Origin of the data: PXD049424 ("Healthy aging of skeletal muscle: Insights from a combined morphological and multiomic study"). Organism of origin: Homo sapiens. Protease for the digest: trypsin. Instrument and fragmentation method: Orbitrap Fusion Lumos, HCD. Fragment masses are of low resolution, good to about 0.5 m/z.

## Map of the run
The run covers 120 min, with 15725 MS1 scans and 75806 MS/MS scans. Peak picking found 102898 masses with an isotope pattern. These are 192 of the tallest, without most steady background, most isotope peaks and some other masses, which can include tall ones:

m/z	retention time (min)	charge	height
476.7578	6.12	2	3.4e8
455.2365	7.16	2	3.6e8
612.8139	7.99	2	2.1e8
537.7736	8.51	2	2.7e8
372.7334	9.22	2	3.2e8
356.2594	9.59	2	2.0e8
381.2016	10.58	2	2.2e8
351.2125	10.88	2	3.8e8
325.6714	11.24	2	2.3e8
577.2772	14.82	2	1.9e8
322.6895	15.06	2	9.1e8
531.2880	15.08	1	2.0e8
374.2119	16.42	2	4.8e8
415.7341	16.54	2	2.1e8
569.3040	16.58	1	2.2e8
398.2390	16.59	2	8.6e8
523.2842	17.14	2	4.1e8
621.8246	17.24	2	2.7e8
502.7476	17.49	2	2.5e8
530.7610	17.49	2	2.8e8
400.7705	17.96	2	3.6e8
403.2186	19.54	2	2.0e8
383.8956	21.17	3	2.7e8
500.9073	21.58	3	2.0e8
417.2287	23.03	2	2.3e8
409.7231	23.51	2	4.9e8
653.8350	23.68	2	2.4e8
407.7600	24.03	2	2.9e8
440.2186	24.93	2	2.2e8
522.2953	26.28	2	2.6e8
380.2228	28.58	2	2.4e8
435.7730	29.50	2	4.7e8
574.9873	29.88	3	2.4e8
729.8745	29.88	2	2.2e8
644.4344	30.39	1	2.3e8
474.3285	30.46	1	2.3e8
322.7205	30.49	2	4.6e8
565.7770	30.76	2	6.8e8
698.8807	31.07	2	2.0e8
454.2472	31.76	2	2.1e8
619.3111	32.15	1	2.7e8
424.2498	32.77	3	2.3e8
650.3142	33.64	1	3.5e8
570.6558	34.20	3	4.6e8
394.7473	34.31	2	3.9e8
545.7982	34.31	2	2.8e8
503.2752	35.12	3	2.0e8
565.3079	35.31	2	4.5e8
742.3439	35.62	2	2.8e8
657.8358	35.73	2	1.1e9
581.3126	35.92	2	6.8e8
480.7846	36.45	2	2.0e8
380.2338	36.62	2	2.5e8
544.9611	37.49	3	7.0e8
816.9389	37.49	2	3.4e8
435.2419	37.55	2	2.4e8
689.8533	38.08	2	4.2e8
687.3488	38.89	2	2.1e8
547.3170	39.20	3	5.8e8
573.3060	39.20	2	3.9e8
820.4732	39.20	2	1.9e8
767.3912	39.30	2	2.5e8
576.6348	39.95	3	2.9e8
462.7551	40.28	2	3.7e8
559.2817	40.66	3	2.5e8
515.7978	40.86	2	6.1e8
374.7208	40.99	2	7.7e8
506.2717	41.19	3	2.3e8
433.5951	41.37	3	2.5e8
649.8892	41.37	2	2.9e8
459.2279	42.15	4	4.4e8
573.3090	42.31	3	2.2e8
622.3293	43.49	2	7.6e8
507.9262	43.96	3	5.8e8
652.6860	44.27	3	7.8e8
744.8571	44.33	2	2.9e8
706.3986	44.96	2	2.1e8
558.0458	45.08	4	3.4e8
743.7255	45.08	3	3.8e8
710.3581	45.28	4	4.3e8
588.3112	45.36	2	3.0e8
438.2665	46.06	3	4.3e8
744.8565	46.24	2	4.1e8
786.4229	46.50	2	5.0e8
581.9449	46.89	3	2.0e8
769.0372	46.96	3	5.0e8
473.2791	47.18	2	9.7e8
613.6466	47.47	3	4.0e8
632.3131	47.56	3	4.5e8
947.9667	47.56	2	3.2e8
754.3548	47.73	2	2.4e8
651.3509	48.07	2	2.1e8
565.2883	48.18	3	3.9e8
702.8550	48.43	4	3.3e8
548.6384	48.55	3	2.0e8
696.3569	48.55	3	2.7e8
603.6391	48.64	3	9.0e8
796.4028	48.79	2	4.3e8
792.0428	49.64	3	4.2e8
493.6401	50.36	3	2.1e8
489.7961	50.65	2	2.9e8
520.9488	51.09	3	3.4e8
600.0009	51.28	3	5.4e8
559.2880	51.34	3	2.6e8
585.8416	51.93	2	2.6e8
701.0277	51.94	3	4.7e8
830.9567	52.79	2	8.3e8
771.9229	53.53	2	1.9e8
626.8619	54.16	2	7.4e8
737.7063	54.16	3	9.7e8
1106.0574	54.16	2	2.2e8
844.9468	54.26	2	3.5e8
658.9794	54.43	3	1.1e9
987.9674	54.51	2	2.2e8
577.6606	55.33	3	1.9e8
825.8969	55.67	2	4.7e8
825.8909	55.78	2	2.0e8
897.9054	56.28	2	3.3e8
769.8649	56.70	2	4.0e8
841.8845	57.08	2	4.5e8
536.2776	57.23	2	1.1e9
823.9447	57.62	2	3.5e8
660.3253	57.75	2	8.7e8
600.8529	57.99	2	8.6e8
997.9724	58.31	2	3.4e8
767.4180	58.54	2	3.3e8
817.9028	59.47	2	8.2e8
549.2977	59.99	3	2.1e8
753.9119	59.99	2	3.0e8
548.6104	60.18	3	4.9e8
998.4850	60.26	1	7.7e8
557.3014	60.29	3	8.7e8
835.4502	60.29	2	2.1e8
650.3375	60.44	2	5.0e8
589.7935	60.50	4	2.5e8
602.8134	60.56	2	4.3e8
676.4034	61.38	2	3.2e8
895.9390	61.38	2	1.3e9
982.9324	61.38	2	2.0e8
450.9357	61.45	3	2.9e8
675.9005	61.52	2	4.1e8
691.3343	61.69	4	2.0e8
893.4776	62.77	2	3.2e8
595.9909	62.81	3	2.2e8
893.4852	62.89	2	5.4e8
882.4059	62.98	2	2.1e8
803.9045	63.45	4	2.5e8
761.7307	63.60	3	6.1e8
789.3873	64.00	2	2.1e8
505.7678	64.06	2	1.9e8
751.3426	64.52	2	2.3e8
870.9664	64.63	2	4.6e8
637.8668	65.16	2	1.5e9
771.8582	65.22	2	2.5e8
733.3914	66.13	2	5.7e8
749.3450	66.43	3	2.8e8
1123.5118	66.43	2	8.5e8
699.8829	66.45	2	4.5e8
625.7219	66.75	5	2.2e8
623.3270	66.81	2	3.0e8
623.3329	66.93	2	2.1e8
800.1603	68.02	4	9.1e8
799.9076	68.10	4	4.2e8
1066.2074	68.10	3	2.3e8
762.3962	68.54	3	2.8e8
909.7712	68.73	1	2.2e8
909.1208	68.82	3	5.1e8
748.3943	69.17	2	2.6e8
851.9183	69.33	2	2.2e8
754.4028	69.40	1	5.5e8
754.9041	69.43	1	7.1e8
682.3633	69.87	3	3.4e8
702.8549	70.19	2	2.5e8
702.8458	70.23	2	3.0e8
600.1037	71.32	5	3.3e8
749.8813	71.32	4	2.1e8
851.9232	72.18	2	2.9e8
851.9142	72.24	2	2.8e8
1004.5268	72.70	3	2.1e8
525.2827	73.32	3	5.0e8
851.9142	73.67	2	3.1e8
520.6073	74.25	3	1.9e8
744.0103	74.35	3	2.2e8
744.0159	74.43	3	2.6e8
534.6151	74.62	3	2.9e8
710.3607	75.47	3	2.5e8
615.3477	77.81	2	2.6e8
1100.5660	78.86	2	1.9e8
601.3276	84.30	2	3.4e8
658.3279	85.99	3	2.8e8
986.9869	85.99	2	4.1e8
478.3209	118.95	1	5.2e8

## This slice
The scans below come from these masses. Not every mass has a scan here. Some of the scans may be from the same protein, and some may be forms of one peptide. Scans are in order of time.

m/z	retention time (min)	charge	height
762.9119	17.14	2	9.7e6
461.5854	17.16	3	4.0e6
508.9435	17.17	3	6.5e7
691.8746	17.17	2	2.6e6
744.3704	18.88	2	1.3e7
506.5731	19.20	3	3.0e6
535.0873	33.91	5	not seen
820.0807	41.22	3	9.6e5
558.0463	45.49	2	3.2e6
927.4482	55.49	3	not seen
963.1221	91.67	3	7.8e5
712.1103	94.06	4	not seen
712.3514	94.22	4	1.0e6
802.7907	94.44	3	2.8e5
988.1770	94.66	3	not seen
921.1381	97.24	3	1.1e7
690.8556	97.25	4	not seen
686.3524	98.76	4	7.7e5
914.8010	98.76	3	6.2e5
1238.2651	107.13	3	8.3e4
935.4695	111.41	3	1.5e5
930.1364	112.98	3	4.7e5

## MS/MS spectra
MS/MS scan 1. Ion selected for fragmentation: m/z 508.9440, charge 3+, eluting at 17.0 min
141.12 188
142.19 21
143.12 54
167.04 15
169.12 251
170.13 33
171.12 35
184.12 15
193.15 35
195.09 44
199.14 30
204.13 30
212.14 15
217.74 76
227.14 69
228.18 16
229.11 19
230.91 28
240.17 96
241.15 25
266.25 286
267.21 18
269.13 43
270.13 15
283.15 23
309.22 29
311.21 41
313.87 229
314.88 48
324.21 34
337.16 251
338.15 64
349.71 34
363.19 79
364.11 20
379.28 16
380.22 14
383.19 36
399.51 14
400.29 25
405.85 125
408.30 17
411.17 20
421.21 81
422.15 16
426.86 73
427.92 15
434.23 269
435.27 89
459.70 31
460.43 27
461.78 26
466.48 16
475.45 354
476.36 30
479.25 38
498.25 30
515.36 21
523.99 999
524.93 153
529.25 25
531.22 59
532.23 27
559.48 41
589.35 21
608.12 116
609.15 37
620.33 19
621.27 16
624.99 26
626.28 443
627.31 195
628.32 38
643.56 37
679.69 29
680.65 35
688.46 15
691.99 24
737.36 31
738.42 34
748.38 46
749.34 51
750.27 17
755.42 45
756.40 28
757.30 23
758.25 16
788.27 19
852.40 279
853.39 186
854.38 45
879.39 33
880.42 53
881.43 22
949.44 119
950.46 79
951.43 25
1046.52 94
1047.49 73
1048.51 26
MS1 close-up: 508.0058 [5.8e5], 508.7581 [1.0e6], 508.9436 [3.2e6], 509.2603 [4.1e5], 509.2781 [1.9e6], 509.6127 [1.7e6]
Top hit: AAPAPAPPPEPERPK - almost certain
Source protein: Myosin light chain 3 (MYL3, P08590)
Peak annotations:
- 143.12: b2
- 227.14: y2-NH3
- 240.17: b3
- 311.21: b4
- 313.87: y5²⁺
- 337.16: b8²⁺
- 383.19: y3-NH3
- 400.29: y3
- 405.85: y11³⁺
- 426.86: y7²⁺
- 475.45: y8²⁺
- 479.25: b6
- 523.99: y9²⁺
- 529.25: y4
- 608.12: y11²⁺
- 626.28: y5
- 627.31: y5+i
- 691.99: y13²⁺
- 737.36: y6-H2O
- 755.42: y6
- 756.40: y6+i
- 852.40: y7
- 853.39: y7+i
- 949.44: y8
- 950.46: y8+i
- 1046.52: y9
- 1047.49: y9+i

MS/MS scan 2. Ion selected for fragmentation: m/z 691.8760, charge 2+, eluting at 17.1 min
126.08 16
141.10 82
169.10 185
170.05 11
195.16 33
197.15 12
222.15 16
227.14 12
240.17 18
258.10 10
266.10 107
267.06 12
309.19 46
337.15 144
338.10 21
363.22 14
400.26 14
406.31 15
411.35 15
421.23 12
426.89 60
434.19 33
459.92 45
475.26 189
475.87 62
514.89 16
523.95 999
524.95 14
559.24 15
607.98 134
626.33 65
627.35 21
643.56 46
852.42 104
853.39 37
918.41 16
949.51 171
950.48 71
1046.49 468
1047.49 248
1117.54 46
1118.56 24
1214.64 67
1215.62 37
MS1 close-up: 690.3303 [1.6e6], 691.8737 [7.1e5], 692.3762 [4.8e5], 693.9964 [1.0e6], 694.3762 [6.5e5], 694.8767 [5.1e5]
Relative to scan 1, this peptide measures about 142.07 Da lighter. The two peak together, so the shorter may have broken off the longer in the ion source. Recurring here: that scan's y5, y7, y7²⁺, y8, y8²⁺, y9, y9²⁺ and y11²⁺. Shifted by that mass: that scan's b4 to 169.10 (b2 here), b6 to 337.15 (b4 here).
Top hit: PAPAPPPEPERPK - almost certain
Source protein: Myosin light chain 3 (MYL3, P08590)
Peak annotations:
- 141.10: a2
- 169.10: b2
- 266.10: b3
- 309.19: a4
- 337.15: b4
- 400.26: y3
- 426.89: y7²⁺
- 434.19: b5
- 475.26: y8²⁺
- 523.95: y9²⁺
- 607.98: y11²⁺
- 626.33: y5
- 627.35: y5+i
- 643.56: y12²⁺
- 852.42: y7
- 853.39: y7+i
- 949.51: y8
- 950.48: y8+i
- 1046.49: y9
- 1047.49: y9+i
- 1117.54: y10
- 1118.56: y10+i
- 1214.64: y11
- 1215.62: y11+i

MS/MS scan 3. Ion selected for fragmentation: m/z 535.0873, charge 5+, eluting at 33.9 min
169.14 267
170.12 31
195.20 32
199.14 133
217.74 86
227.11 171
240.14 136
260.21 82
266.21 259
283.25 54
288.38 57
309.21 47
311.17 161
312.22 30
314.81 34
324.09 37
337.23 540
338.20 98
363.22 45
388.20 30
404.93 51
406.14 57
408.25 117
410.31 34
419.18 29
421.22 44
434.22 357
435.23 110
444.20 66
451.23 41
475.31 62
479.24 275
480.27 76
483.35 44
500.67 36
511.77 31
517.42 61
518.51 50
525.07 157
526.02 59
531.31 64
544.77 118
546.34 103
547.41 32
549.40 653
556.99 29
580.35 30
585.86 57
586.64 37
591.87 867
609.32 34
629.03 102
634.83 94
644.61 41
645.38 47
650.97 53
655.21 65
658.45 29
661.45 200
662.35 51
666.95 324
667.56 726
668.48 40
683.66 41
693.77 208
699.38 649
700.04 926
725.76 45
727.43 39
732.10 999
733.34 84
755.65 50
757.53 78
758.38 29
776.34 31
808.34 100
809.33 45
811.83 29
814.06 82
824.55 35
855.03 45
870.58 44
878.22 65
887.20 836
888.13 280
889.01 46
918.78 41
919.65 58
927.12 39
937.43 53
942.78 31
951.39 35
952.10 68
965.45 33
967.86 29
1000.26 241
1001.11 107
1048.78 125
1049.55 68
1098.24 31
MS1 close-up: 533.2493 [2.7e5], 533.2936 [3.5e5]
Against scan 1, the neutral mass is about 1146.59 Da heavier. The peaks in common include that scan's b3, b4, b6 and b8²⁺. Shifted by that mass, divided by the ion's charge: that scan's y5²⁺ to 887.20 (y15²⁺ here), y7²⁺ to 1000.26 (y17²⁺ here), y8²⁺ to 1048.78 (y18²⁺ here).
Top hit: AAPAPAPPPEPERPKEVEFDASKIK - almost certain
Source protein: Myosin light chain 3 (MYL3, P08590)
Peak annotations:
- 240.14: b3
- 260.21: y2
- 311.17: b4
- 337.23: b8²⁺
- 408.25: b5
- 475.31: y4
- 479.24: b6
- 480.27: b6+i
- 546.34: y5
- 547.41: y5+i
- 591.87: y15³⁺
- 634.83: y16³⁺
- 661.45: y6
- 662.35: y6+i
- 666.95: y17³⁺
- 699.38: y18³⁺
- 732.10: y19³⁺
- 808.34: y7
- 809.33: y7+i
- 887.20: y15²⁺
- 937.43: y8
- 1000.26: y17²⁺
- 1048.78: y18²⁺

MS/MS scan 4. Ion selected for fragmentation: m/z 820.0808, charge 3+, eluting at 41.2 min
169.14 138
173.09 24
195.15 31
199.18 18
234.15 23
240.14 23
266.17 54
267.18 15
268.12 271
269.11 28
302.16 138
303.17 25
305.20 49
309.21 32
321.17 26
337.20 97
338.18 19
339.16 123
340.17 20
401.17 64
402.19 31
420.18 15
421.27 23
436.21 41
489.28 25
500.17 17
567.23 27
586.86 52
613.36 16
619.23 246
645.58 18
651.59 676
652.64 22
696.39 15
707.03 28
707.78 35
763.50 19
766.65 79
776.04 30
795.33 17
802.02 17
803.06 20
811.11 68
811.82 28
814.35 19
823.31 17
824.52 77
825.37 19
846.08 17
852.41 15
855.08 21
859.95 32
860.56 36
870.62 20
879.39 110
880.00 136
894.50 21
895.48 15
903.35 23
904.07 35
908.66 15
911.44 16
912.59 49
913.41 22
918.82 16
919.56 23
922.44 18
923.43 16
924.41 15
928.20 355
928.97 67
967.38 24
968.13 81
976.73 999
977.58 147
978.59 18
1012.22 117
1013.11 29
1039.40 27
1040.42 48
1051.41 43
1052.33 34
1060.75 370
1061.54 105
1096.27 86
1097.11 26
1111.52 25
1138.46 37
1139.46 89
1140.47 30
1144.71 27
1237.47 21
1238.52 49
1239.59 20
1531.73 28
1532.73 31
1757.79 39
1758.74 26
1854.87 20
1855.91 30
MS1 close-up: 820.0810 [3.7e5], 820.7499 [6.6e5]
Top hit: (fo)-AAPAPAPPPEPERPKEVEFDASK - more likely than not
Source protein: Myosin light chain 3 (MYL3, P08590), if the peptide is right
Peak annotations:
- 234.15: y2
- 240.14: a3
- 268.12: b3
- 305.20: y3
- 321.17: b4-H2O
- 339.16: b4
- 436.21: b5
- 489.28: b6-H2O
- 567.23: y5
- 619.23: y16³⁺
- 651.59: y17³⁺
- 766.65: y13²⁺
- 879.39: y15²⁺
- 928.20: y16²⁺
- 976.73: y17²⁺
- 1012.22: y18²⁺
- 1060.75: y19²⁺
- 1096.27: y20²⁺
- 1144.71: y21²⁺
- 1531.73: y13
- 1532.73: y13+i
- 1757.79: y15
- 1758.74: y15+i
- 1854.87: y16

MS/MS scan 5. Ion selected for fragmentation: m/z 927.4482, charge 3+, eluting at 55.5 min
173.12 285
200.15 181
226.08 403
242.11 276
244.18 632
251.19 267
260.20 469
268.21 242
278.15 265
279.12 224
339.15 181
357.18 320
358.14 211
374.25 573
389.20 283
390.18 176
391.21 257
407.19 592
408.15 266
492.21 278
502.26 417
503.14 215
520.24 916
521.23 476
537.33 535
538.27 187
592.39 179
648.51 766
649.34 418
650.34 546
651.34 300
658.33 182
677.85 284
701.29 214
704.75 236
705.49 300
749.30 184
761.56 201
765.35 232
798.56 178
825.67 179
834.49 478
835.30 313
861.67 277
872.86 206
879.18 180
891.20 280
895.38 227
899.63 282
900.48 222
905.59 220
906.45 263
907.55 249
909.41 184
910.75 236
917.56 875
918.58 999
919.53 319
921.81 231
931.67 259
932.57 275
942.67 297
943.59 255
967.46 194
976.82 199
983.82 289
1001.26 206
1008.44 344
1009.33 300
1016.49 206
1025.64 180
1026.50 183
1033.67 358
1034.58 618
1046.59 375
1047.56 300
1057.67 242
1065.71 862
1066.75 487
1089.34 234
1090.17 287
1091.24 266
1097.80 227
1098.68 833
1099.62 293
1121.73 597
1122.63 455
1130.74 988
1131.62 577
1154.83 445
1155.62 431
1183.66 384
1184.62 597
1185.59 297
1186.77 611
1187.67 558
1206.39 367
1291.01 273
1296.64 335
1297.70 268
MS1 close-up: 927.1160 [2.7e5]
Top hit: YDKIEDMAM(ox)MTHLHEP(ox)GVLYNLK - about even; else YDKIEDMAMM(ox)THLHEP(ox)GVLYNLK - less likely; else YDKIEDMAM(ox)M(ox)THLHEPGVLYNLK - less likely
Too few site-determining ions to place the modification firmly.
Source protein: Myosin-8 (MYH8, P13535), if the peptide is right
Peak annotations, taking the likeliest candidate:
- 251.19: a2
- 260.20: y2
- 374.25: y3
- 389.20: b3-H2O
- 407.19: b3
- 502.26: b4-H2O
- 520.24: b4
- 537.33: y4
- 538.27: y4+i
- 650.34: y5
- 651.34: y5+i
- 798.56: b13²⁺
- 834.49: y14²⁺
- 895.38: b7
- 919.53: y8
- 931.67: b15²⁺
- 1016.49: b17²⁺
- 1185.59: y10

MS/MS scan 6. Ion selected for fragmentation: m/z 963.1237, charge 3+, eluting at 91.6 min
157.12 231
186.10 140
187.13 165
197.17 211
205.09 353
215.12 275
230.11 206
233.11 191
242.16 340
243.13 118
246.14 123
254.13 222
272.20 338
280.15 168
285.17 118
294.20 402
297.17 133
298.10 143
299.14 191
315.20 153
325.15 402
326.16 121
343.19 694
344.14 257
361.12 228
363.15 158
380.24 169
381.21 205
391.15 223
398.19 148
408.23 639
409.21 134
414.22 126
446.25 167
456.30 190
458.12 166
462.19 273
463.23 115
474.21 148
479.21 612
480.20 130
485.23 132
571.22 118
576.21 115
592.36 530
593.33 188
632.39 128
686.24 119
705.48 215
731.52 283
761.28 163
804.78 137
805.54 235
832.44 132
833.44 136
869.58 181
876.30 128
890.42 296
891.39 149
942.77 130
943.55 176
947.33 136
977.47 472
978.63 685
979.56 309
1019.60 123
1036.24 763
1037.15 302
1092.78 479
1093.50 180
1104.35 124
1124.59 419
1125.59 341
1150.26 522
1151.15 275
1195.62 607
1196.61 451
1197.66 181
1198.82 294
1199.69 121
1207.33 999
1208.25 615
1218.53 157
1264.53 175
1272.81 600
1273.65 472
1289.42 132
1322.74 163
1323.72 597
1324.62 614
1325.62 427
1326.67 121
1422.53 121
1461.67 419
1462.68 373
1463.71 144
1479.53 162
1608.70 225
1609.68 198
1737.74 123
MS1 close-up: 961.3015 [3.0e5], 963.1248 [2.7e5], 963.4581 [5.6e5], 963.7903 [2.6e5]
Top hit: AGLTMN(deam)DIDAFEFHEAFSGQILANFK - highly likely
Source protein: Trifunctional enzyme subunit beta, mitochondrial (HADHB, P55084)
Peak annotations:
- 242.16: b3
- 294.20: y2
- 315.20: a4
- 325.15: b4-H2O
- 343.19: b4
- 391.15: y3-NH3
- 408.23: y3
- 409.21: y3+i
- 446.25: a5 or y8²⁺
- 456.30: b5-H2O
- 462.19: y4-NH3
- 463.23: y4-NH3+i
- 474.21: b5
- 479.21: y4
- 480.20: y4+i
- 571.22: b6-H2O
- 592.36: y5
- 593.33: y5+i
- 686.24: b7-H2O
- 705.48: y6
- 731.52: y13²⁺
- 804.78: y14²⁺
- 833.44: y7
- 869.58: y15²⁺
- 890.42: y8
- 891.39: y8+i
- 977.47: y9
- 978.63: y17²⁺
- 1036.24: y18²⁺
- 1092.78: y19²⁺
- 1124.59: y10
- 1125.59: y10+i
- 1150.26: y20²⁺
- 1195.62: y11
- 1196.61: y11+i
- 1207.33: y21²⁺
- 1272.81: y22²⁺
- 1323.72: y23²⁺
- 1324.62: y12
- 1325.62: y12+i
- 1461.67: y13
- 1462.68: y13+i
- 1608.70: y14
- 1609.68: y14+i
- 1737.74: y15

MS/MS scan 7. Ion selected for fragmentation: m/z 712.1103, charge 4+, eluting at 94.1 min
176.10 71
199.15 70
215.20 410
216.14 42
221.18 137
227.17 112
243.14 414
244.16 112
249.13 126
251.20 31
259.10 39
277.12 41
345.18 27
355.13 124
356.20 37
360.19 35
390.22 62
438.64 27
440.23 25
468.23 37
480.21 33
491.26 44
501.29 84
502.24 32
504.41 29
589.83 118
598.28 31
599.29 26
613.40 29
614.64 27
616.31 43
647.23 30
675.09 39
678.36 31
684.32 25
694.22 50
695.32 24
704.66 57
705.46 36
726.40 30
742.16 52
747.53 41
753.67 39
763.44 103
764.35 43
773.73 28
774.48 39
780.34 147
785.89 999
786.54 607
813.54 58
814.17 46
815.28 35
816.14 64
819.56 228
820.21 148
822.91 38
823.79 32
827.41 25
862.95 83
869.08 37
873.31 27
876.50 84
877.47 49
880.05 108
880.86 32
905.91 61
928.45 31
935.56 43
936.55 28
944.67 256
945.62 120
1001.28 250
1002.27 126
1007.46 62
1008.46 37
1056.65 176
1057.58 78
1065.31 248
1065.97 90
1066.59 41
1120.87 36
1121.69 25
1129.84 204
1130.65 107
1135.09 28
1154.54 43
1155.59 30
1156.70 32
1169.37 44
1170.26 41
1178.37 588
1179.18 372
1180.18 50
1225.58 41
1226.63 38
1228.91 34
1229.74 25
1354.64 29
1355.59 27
Top hit: IEFTPEQIEEFKEAFMLFDRTPK - almost certain
Source protein: Myosin light chain 3 (MYL3, P08590)
Peak annotations:
- 215.20: a2
- 227.17: y2-NH3
- 243.14: b2
- 345.18: y3
- 390.22: b3
- 491.26: b4
- 501.29: y4
- 502.24: y4+i
- 616.31: y5
- 763.44: y6
- 764.35: y6+i
- 785.89: y19³⁺
- 819.56: y20³⁺
- 827.41: b7-H2O
- 876.50: y7
- 877.47: y7+i
- 880.05: y14²⁺
- 944.67: y15²⁺
- 1001.28: y16²⁺
- 1007.46: y8
- 1008.46: y8+i
- 1065.31: y17²⁺
- 1129.84: y18²⁺
- 1154.54: y9
- 1155.59: y9+i
- 1178.37: y19²⁺
- 1225.58: y10
- 1226.63: y10+i
- 1354.64: y11
- 1355.59: y11+i

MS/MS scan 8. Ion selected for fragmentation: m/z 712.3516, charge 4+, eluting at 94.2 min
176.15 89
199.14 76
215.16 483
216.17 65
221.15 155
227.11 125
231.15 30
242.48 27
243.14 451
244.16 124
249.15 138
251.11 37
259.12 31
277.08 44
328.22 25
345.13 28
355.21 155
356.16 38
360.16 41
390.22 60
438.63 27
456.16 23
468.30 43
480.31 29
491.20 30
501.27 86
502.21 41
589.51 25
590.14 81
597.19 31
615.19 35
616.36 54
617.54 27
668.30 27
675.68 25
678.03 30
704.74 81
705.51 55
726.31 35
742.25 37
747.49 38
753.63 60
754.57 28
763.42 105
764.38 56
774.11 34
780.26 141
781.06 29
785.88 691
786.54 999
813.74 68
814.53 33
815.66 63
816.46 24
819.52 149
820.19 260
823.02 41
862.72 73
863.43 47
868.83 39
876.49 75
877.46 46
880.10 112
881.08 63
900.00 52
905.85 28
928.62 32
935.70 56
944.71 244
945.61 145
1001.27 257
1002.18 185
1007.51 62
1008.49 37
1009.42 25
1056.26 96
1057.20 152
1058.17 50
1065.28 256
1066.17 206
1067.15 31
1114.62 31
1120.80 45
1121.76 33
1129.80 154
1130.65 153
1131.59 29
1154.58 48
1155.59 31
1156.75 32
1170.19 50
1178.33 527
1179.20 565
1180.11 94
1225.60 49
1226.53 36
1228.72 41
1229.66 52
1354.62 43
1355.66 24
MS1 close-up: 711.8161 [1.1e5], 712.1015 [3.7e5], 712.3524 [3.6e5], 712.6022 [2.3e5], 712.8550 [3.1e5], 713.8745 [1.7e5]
Relative to scan 7, the neutral mass is about 0.97 Da heavier. Shared peaks include scan 7's y8, y9, y10, y11, y14²⁺, y15²⁺, y16²⁺ and y19²⁺.
Top hit: IEFTPEQ(deam)IEEFKEAFMLFDRTPK - about even; else IEFTPEQIEEFKEAFMLFDRTPK selected as M+1 - less likely
A deamidated peptide is hard to tell from a heavier isotope of the unmodified one.
Source protein: Myosin light chain 3 (MYL3, P08590)
Peak annotations, taking the likeliest candidate:
- 215.16: a2
- 227.11: y2-NH3
- 243.14: b2
- 345.13: y3
- 390.22: b3
- 491.20: b4
- 501.27: y4
- 616.36: y5
- 617.54: y5+i
- 678.03: y11²⁺
- 763.42: y6
- 764.38: y6+i
- 786.54: y19³⁺
- 815.66: y13²⁺
- 820.19: y20³⁺
- 876.49: y7
- 877.46: y7+i
- 880.10: y14²⁺
- 944.71: y15²⁺
- 1001.27: y16²⁺
- 1007.51: y8
- 1008.49: y8+i
- 1154.58: y9
- 1155.59: y9+i
- 1178.33: y19²⁺
- 1225.60: y10
- 1226.53: y10+i
- 1354.62: y11
- 1355.66: y11+i

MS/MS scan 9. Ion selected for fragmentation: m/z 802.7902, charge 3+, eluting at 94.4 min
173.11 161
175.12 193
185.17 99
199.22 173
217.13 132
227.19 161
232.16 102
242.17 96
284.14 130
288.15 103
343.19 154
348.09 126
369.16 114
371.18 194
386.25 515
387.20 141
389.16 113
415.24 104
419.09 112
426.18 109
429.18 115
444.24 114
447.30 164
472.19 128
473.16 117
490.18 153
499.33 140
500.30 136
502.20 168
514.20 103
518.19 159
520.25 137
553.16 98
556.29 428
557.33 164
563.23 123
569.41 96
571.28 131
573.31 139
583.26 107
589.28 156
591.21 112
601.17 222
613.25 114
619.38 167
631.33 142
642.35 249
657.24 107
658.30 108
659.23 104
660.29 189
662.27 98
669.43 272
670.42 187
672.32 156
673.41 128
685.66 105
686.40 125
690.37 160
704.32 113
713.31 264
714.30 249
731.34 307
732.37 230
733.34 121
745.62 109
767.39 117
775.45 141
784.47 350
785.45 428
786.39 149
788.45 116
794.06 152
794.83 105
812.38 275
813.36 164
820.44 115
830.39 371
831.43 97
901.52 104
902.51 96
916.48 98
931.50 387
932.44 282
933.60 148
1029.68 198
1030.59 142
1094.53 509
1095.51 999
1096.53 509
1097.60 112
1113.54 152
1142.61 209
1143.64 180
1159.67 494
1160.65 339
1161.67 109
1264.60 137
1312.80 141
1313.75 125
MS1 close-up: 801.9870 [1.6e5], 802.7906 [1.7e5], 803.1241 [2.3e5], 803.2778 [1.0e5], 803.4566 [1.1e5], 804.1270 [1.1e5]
Top hit: LVAYKRKPSSSTSGLIQVASNAK selected as M+1 - highly likely
Source protein: MAX gene-associated protein (MGA, Q8IWI9)
Peak annotations:
- 185.17: a2
- 284.14: b3
- 288.15: b5²⁺
- 419.09: y4
- 447.30: b4
- 490.18: y5
- 571.28: y6-H2O
- 589.28: y6
- 731.34: b6
- 788.45: b15²⁺
- 830.39: y8
- 831.43: y8+i
- 1094.53: b21²⁺

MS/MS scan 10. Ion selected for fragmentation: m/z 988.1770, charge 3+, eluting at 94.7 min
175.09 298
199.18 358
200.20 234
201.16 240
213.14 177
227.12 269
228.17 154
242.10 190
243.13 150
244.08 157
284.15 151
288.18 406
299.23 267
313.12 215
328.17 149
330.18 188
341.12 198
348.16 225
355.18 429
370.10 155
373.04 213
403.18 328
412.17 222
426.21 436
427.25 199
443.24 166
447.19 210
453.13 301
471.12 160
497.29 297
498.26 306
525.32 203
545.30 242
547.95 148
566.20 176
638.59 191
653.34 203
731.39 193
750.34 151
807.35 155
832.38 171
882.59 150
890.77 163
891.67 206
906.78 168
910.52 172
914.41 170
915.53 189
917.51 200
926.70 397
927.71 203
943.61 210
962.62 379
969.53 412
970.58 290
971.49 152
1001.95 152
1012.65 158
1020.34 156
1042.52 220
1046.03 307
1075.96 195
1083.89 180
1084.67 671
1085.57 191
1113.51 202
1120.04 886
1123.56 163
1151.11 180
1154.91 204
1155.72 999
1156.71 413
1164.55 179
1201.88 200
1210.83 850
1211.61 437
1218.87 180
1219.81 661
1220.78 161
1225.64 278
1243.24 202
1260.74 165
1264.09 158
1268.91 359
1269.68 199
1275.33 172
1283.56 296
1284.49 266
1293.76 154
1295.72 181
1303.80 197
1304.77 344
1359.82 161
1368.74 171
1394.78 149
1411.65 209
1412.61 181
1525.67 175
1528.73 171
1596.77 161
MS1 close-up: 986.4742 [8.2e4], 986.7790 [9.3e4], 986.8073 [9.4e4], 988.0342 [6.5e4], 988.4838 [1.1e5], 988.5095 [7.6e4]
Top hit: ILQAVQAAEDAAGQALQ(deam)QADHTWATVVR - less likely; else ILQAVQAAEDAAGQALQQ(deam)ADHTWATVVR - less likely; else ILQAVQAAEDAAGQALQQADHTWATVVR selected as M+1 - less likely
Source protein: Laminin subunit alpha-5 (LAMA5, O15230), if the peptide is right
Peak annotations, taking the likeliest candidate:
- 175.09: y1
- 199.18: a2
- 227.12: b2
- 355.18: b3
- 426.21: b4
- 497.29: a5
- 525.32: b5
- 545.30: y5
- 653.34: b6
- 731.39: y6
- 832.38: y7
- 891.67: y16²⁺
- 926.70: y17²⁺
- 962.62: y18²⁺
- 969.53: y8
- 970.58: y8+i
- 1084.67: y20²⁺
- 1120.04: y21²⁺
- 1155.72: y22²⁺
- 1164.55: b12-NH3
- 1219.81: y23²⁺
- 1268.91: y24²⁺
- 1283.56: y11
- 1284.49: y11+i
- 1295.72: b25²⁺ or y25-H2O²⁺
- 1304.77: y25²⁺
- 1368.74: y26²⁺
- 1394.78: b27²⁺
- 1412.61: y12
- 1525.67: y13
- 1596.77: y14

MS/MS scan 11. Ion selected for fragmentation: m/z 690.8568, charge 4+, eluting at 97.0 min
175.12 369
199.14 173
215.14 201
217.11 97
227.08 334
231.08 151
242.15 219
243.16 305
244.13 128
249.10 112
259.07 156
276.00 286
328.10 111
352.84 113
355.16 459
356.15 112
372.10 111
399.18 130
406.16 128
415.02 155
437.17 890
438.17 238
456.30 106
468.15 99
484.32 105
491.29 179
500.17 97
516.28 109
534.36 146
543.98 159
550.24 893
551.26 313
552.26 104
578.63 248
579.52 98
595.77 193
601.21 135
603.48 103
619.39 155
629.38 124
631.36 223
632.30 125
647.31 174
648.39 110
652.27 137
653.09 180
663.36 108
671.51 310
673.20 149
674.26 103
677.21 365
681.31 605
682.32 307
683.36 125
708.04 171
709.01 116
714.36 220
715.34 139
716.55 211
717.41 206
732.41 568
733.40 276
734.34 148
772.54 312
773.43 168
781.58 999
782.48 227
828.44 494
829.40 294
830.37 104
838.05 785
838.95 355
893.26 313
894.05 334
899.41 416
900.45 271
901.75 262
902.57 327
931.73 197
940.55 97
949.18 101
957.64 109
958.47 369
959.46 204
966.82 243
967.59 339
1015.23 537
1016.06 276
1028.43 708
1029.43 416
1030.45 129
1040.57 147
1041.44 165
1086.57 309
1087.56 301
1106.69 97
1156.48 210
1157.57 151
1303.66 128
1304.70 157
Top hit: IKIEFTPEQIEEFKEAFMLFDR - almost certain
Source protein: Myosin light chain 3 (MYL3, P08590)
Peak annotations:
- 175.12: y1
- 242.15: b2
- 243.16: b4²⁺
- 355.16: b3
- 356.15: b3+i
- 437.17: y3
- 438.17: y3+i
- 456.30: a4
- 484.32: b4
- 543.98: b9²⁺
- 550.24: y4
- 551.26: y4+i
- 631.36: b5
- 652.27: y10²⁺
- 677.21: y16³⁺
- 681.31: y5
- 682.32: y5+i
- 714.36: b6-H2O
- 732.41: b6
- 733.40: b6+i
- 781.58: y12²⁺
- 828.44: y6
- 838.05: y13²⁺
- 899.41: y7
- 900.45: y7+i
- 931.73: b15²⁺
- 958.47: b8
- 959.46: b8+i
- 966.82: b16²⁺ or y15²⁺
- 1015.23: y16²⁺
- 1028.43: y8
- 1029.43: y8+i
- 1040.57: b17²⁺
- 1086.57: b9
- 1156.48: y9
- 1157.57: y9+i
- 1303.66: y10

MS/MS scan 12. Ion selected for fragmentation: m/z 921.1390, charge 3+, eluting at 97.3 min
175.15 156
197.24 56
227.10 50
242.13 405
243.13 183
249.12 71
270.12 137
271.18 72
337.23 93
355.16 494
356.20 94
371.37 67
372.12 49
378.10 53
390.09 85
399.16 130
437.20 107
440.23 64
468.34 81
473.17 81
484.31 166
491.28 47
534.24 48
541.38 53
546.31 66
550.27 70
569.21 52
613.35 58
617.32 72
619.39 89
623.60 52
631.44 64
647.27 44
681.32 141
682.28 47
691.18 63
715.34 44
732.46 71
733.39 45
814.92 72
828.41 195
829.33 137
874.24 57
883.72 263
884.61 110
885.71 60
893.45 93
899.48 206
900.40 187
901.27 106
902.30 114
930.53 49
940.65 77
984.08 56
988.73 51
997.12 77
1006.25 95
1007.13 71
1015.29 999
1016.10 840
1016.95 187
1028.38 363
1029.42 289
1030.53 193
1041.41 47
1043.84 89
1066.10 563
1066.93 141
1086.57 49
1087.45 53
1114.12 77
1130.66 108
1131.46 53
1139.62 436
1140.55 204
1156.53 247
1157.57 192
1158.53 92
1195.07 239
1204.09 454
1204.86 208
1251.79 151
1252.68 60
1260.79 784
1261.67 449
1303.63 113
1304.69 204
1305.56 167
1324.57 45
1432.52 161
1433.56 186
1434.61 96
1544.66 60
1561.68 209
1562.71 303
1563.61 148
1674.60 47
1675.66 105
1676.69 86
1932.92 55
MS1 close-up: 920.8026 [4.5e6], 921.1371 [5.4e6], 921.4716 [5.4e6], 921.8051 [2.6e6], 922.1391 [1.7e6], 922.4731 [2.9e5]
Top hit: IKIEFTPEQ(deam)IEEFKEAFMLFDR - about even
Source protein: Myosin light chain 3 (MYL3, P08590), if the peptide is right
Peak annotations:
- 175.15: y1
- 242.13: b2
- 337.23: b3-H2O
- 355.16: b3
- 356.20: b3+i
- 437.20: y3
- 484.31: b4
- 550.27: y4
- 613.35: b5-H2O
- 631.44: b5
- 681.32: y5
- 682.28: y5+i
- 715.34: b6-NH3
- 732.46: b6
- 828.41: y6
- 883.72: y21³⁺
- 893.45: y14-H2O²⁺
- 899.48: y7
- 902.30: y14²⁺
- 930.53: a8
- 1015.29: y16²⁺
- 1028.38: y8
- 1029.42: y8+i
- 1066.10: y17²⁺
- 1087.45: b9
- 1130.66: y18-H2O²⁺
- 1139.62: y18²⁺
- 1156.53: y9
- 1157.57: y9+i
- 1195.07: y19-H2O²⁺
- 1204.09: y19²⁺
- 1251.79: y20-H2O²⁺
- 1260.79: y20²⁺
- 1303.63: y10
- 1324.57: y21²⁺
- 1432.52: y11
- 1544.66: y12-NH3
- 1561.68: y12
- 1932.92: y15

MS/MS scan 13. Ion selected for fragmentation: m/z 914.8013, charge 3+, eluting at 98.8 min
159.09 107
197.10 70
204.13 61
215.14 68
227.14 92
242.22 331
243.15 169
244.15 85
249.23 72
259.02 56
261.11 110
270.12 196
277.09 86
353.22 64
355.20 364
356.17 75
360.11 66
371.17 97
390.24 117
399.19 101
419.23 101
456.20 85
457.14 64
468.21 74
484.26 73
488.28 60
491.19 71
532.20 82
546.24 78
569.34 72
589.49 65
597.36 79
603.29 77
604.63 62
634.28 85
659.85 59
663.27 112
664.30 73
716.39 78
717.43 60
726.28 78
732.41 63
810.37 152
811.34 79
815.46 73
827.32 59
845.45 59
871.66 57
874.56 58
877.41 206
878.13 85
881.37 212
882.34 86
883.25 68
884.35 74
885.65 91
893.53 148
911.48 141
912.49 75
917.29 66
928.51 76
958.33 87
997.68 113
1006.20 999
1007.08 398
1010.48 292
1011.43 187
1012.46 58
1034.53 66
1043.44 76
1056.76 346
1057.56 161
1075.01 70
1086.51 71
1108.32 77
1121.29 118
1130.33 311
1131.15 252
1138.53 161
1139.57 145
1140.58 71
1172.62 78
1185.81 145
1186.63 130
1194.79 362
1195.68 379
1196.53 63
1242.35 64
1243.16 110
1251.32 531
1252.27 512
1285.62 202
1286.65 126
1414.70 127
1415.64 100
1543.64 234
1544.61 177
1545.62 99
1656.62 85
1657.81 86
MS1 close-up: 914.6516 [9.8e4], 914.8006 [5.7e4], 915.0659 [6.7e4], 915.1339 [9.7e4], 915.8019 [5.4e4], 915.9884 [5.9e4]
Against scan 11, this peptide measures about 18.02 Da lighter. Recurring here: that scan's b2, b3, b4, b6 and b9. Shifted by that mass: that scan's y3 to 419.23, y4 to 532.20, y5 to 663.27, y6 to 810.37, y7 to 881.37.
Top hit: IKIEFTPEQIEEFKEAFMLFD(-h2o)R - highly likely
Source protein: Myosin light chain 3 (MYL3, P08590)
Peak annotations:
- 242.22: b2
- 355.20: b3
- 356.17: b3+i
- 419.23: y3
- 484.26: b4
- 532.20: y4
- 663.27: y5
- 732.41: b6
- 810.37: y6
- 877.41: y21³⁺
- 881.37: y7
- 882.34: y7+i
- 1006.20: y16²⁺
- 1010.48: y8
- 1011.43: y8+i
- 1056.76: y17²⁺
- 1086.51: b9
- 1130.33: y18²⁺
- 1138.53: y9
- 1139.57: y9+i
- 1194.79: y19²⁺
- 1251.32: y20²⁺
- 1285.62: y10
- 1286.65: y10+i
- 1414.70: y11
- 1415.64: y11+i
- 1543.64: y12
- 1544.61: y12+i

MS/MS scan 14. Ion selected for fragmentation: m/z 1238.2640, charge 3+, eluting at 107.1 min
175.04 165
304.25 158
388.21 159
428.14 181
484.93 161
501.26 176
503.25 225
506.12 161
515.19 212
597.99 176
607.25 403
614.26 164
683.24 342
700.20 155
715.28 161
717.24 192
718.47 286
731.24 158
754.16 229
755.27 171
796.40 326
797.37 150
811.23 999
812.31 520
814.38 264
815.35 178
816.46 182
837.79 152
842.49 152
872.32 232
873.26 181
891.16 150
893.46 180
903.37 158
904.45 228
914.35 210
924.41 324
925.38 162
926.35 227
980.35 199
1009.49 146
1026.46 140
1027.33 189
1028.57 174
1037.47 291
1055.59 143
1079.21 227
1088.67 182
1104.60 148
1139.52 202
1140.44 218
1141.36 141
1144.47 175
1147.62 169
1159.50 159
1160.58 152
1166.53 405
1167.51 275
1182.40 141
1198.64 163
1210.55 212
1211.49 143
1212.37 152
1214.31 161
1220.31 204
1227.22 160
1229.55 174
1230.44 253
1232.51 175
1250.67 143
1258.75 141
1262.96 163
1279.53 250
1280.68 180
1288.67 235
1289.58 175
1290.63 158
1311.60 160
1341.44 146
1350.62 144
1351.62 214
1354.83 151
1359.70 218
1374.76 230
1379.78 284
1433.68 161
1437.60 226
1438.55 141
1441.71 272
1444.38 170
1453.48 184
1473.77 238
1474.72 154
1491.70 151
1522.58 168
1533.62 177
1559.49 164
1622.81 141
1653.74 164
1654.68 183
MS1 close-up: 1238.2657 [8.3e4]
Top hit: no peptide assigned

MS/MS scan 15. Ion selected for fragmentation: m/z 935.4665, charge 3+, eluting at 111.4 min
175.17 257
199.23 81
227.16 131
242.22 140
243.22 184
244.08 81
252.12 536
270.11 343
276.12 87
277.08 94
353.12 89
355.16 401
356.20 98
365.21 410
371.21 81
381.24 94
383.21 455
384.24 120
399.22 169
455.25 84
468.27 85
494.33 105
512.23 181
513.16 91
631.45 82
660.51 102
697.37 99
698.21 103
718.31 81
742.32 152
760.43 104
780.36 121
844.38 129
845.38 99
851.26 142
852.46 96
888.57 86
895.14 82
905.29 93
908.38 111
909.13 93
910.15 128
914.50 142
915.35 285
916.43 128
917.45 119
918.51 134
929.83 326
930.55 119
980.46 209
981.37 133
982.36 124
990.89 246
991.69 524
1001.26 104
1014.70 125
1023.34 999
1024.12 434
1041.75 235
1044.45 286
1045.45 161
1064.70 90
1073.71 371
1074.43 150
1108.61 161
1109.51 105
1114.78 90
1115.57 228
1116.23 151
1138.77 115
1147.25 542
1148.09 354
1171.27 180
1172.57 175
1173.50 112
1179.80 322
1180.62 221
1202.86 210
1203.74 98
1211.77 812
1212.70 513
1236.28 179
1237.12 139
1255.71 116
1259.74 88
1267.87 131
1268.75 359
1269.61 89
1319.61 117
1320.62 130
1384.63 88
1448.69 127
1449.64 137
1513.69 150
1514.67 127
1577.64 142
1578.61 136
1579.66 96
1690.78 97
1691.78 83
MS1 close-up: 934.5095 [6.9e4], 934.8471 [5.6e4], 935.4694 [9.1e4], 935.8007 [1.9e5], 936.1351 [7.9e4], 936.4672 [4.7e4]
Top hit: (fo)-IKIEFTPEQIEEFKEAFM(ox)LFDR - more likely than not; else IK(fo)IEFTPEQIEEFKEAFM(ox)LFDR - less likely
Too few site-determining ions to place the modification firmly.
Source protein: Myosin light chain 3 (MYL3, P08590)
Peak annotations, taking the likeliest candidate:
- 175.17: y1
- 242.22: a2
- 252.12: b2-H2O
- 270.11: b2
- 355.16: a3
- 365.21: b3-H2O
- 383.21: b3
- 384.24: b3+i
- 512.23: b4
- 660.51: y10²⁺
- 697.37: y5
- 742.32: b6-H2O
- 760.43: b6
- 844.38: y6
- 910.15: y14²⁺
- 915.35: y7
- 916.43: y7+i
- 1023.34: y16²⁺
- 1044.45: y8
- 1045.45: y8+i
- 1073.71: y17²⁺
- 1147.25: y18²⁺
- 1172.57: y9
- 1173.50: y9+i
- 1211.77: y19²⁺
- 1319.61: y10
- 1448.69: y11
- 1449.64: y11+i
- 1577.64: y12
- 1578.61: y12+i
- 1690.78: y13
- 1691.78: y13+i

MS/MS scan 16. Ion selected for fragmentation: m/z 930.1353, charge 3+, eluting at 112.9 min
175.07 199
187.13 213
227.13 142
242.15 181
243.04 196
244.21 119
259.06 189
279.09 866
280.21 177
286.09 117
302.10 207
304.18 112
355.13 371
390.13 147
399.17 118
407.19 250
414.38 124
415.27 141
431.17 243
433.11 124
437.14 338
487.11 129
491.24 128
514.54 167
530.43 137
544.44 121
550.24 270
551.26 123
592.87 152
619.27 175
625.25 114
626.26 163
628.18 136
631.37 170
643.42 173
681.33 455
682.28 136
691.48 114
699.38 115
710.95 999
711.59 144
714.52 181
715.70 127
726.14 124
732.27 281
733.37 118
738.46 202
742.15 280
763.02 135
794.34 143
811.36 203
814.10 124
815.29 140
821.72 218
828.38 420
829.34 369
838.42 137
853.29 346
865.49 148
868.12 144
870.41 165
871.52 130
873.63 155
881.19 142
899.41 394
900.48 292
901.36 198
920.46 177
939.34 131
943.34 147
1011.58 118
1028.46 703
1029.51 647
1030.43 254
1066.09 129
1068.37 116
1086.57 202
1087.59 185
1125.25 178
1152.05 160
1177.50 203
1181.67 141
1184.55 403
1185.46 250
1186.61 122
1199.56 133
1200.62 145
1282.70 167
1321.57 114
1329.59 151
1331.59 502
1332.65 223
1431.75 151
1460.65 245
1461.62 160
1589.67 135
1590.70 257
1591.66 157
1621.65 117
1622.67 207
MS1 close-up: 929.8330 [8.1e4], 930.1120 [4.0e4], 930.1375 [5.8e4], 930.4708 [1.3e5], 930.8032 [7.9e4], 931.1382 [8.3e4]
Against scan 11, the neutral mass is about 27.99 Da heavier. Shared peaks include scan 11's b9, y1, y3, y4, y5, y6, y7 and y8. Moved by the same mass: scan 11's y9 to 1184.55, y10 to 1331.59.
Top hit: IKIEFTPEQIEEFK(fo)EAFMLFDR - highly likely
Source protein: Myosin light chain 3 (MYL3, P08590)
Peak annotations:
- 175.07: y1
- 242.15: b2
- 355.13: b3
- 437.14: y3
- 550.24: y4
- 551.26: y4+i
- 592.87: y9²⁺
- 631.37: b5
- 681.33: y5
- 682.28: y5+i
- 811.36: y6-NH3 or b7-H2O
- 828.38: y6
- 881.19: b14²⁺
- 899.41: y7
- 900.48: y7+i
- 1028.46: y8
- 1086.57: b9
- 1184.55: y9
- 1185.46: y9+i
- 1199.56: b10
- 1331.59: y10
- 1332.65: y10+i
- 1460.65: y11
- 1461.62: y11+i
- 1589.67: y12

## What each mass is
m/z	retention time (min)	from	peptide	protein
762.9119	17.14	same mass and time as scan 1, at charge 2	AAPAPAPPPEPERPK	MYL3
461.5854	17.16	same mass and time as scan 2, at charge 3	PAPAPPPEPERPK	MYL3
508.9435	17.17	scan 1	AAPAPAPPPEPERPK	MYL3
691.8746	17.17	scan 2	PAPAPPPEPERPK	MYL3
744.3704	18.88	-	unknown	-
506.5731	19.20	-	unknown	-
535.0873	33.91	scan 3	AAPAPAPPPEPERPKEVEFDASKIK	MYL3
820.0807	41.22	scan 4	(fo)-AAPAPAPPPEPERPKEVEFDASK (uncertain)	MYL3, if the peptide is right
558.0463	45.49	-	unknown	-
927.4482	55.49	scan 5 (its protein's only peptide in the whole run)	YDKIEDMAM(ox)MTHLHEP(ox)GVLYNLK (only a guess)	MYH8, if the peptide is right (rests on one peptide)
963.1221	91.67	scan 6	AGLTMN(deam)DIDAFEFHEAFSGQILANFK	HADHB
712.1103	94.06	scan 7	IEFTPEQIEEFKEAFMLFDRTPK	MYL3
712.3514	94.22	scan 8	IEFTPEQ(deam)IEEFKEAFMLFDRTPK (uncertain)	MYL3
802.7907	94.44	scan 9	LVAYKRKPSSSTSGLIQVASNAK selected as M+1	MGA
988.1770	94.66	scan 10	ILQAVQAAEDAAGQALQ(deam)QADHTWATVVR (only a guess)	LAMA5, if the peptide is right
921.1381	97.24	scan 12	IKIEFTPEQ(deam)IEEFKEAFMLFDR (only a guess)	MYL3, if the peptide is right
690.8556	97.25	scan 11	IKIEFTPEQIEEFKEAFMLFDR	MYL3
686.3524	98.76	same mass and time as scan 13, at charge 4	IKIEFTPEQIEEFKEAFMLFD(-h2o)R	MYL3
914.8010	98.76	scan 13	IKIEFTPEQIEEFKEAFMLFD(-h2o)R	MYL3
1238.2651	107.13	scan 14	unknown	-
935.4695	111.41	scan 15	(fo)-IKIEFTPEQIEEFKEAFM(ox)LFDR (site uncertain)	MYL3
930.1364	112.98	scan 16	IKIEFTPEQIEEFK(fo)EAFMLFDR	MYL3

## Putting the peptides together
- Scans 1, 2, 3, 7, 8, 11, 13, 15 and 16: 5 peptides of Myosin light chain 3 (MYL3, P08590). These scans cover residues 19-66 of its 195 residues. Scans 4 and 12 may belong here too.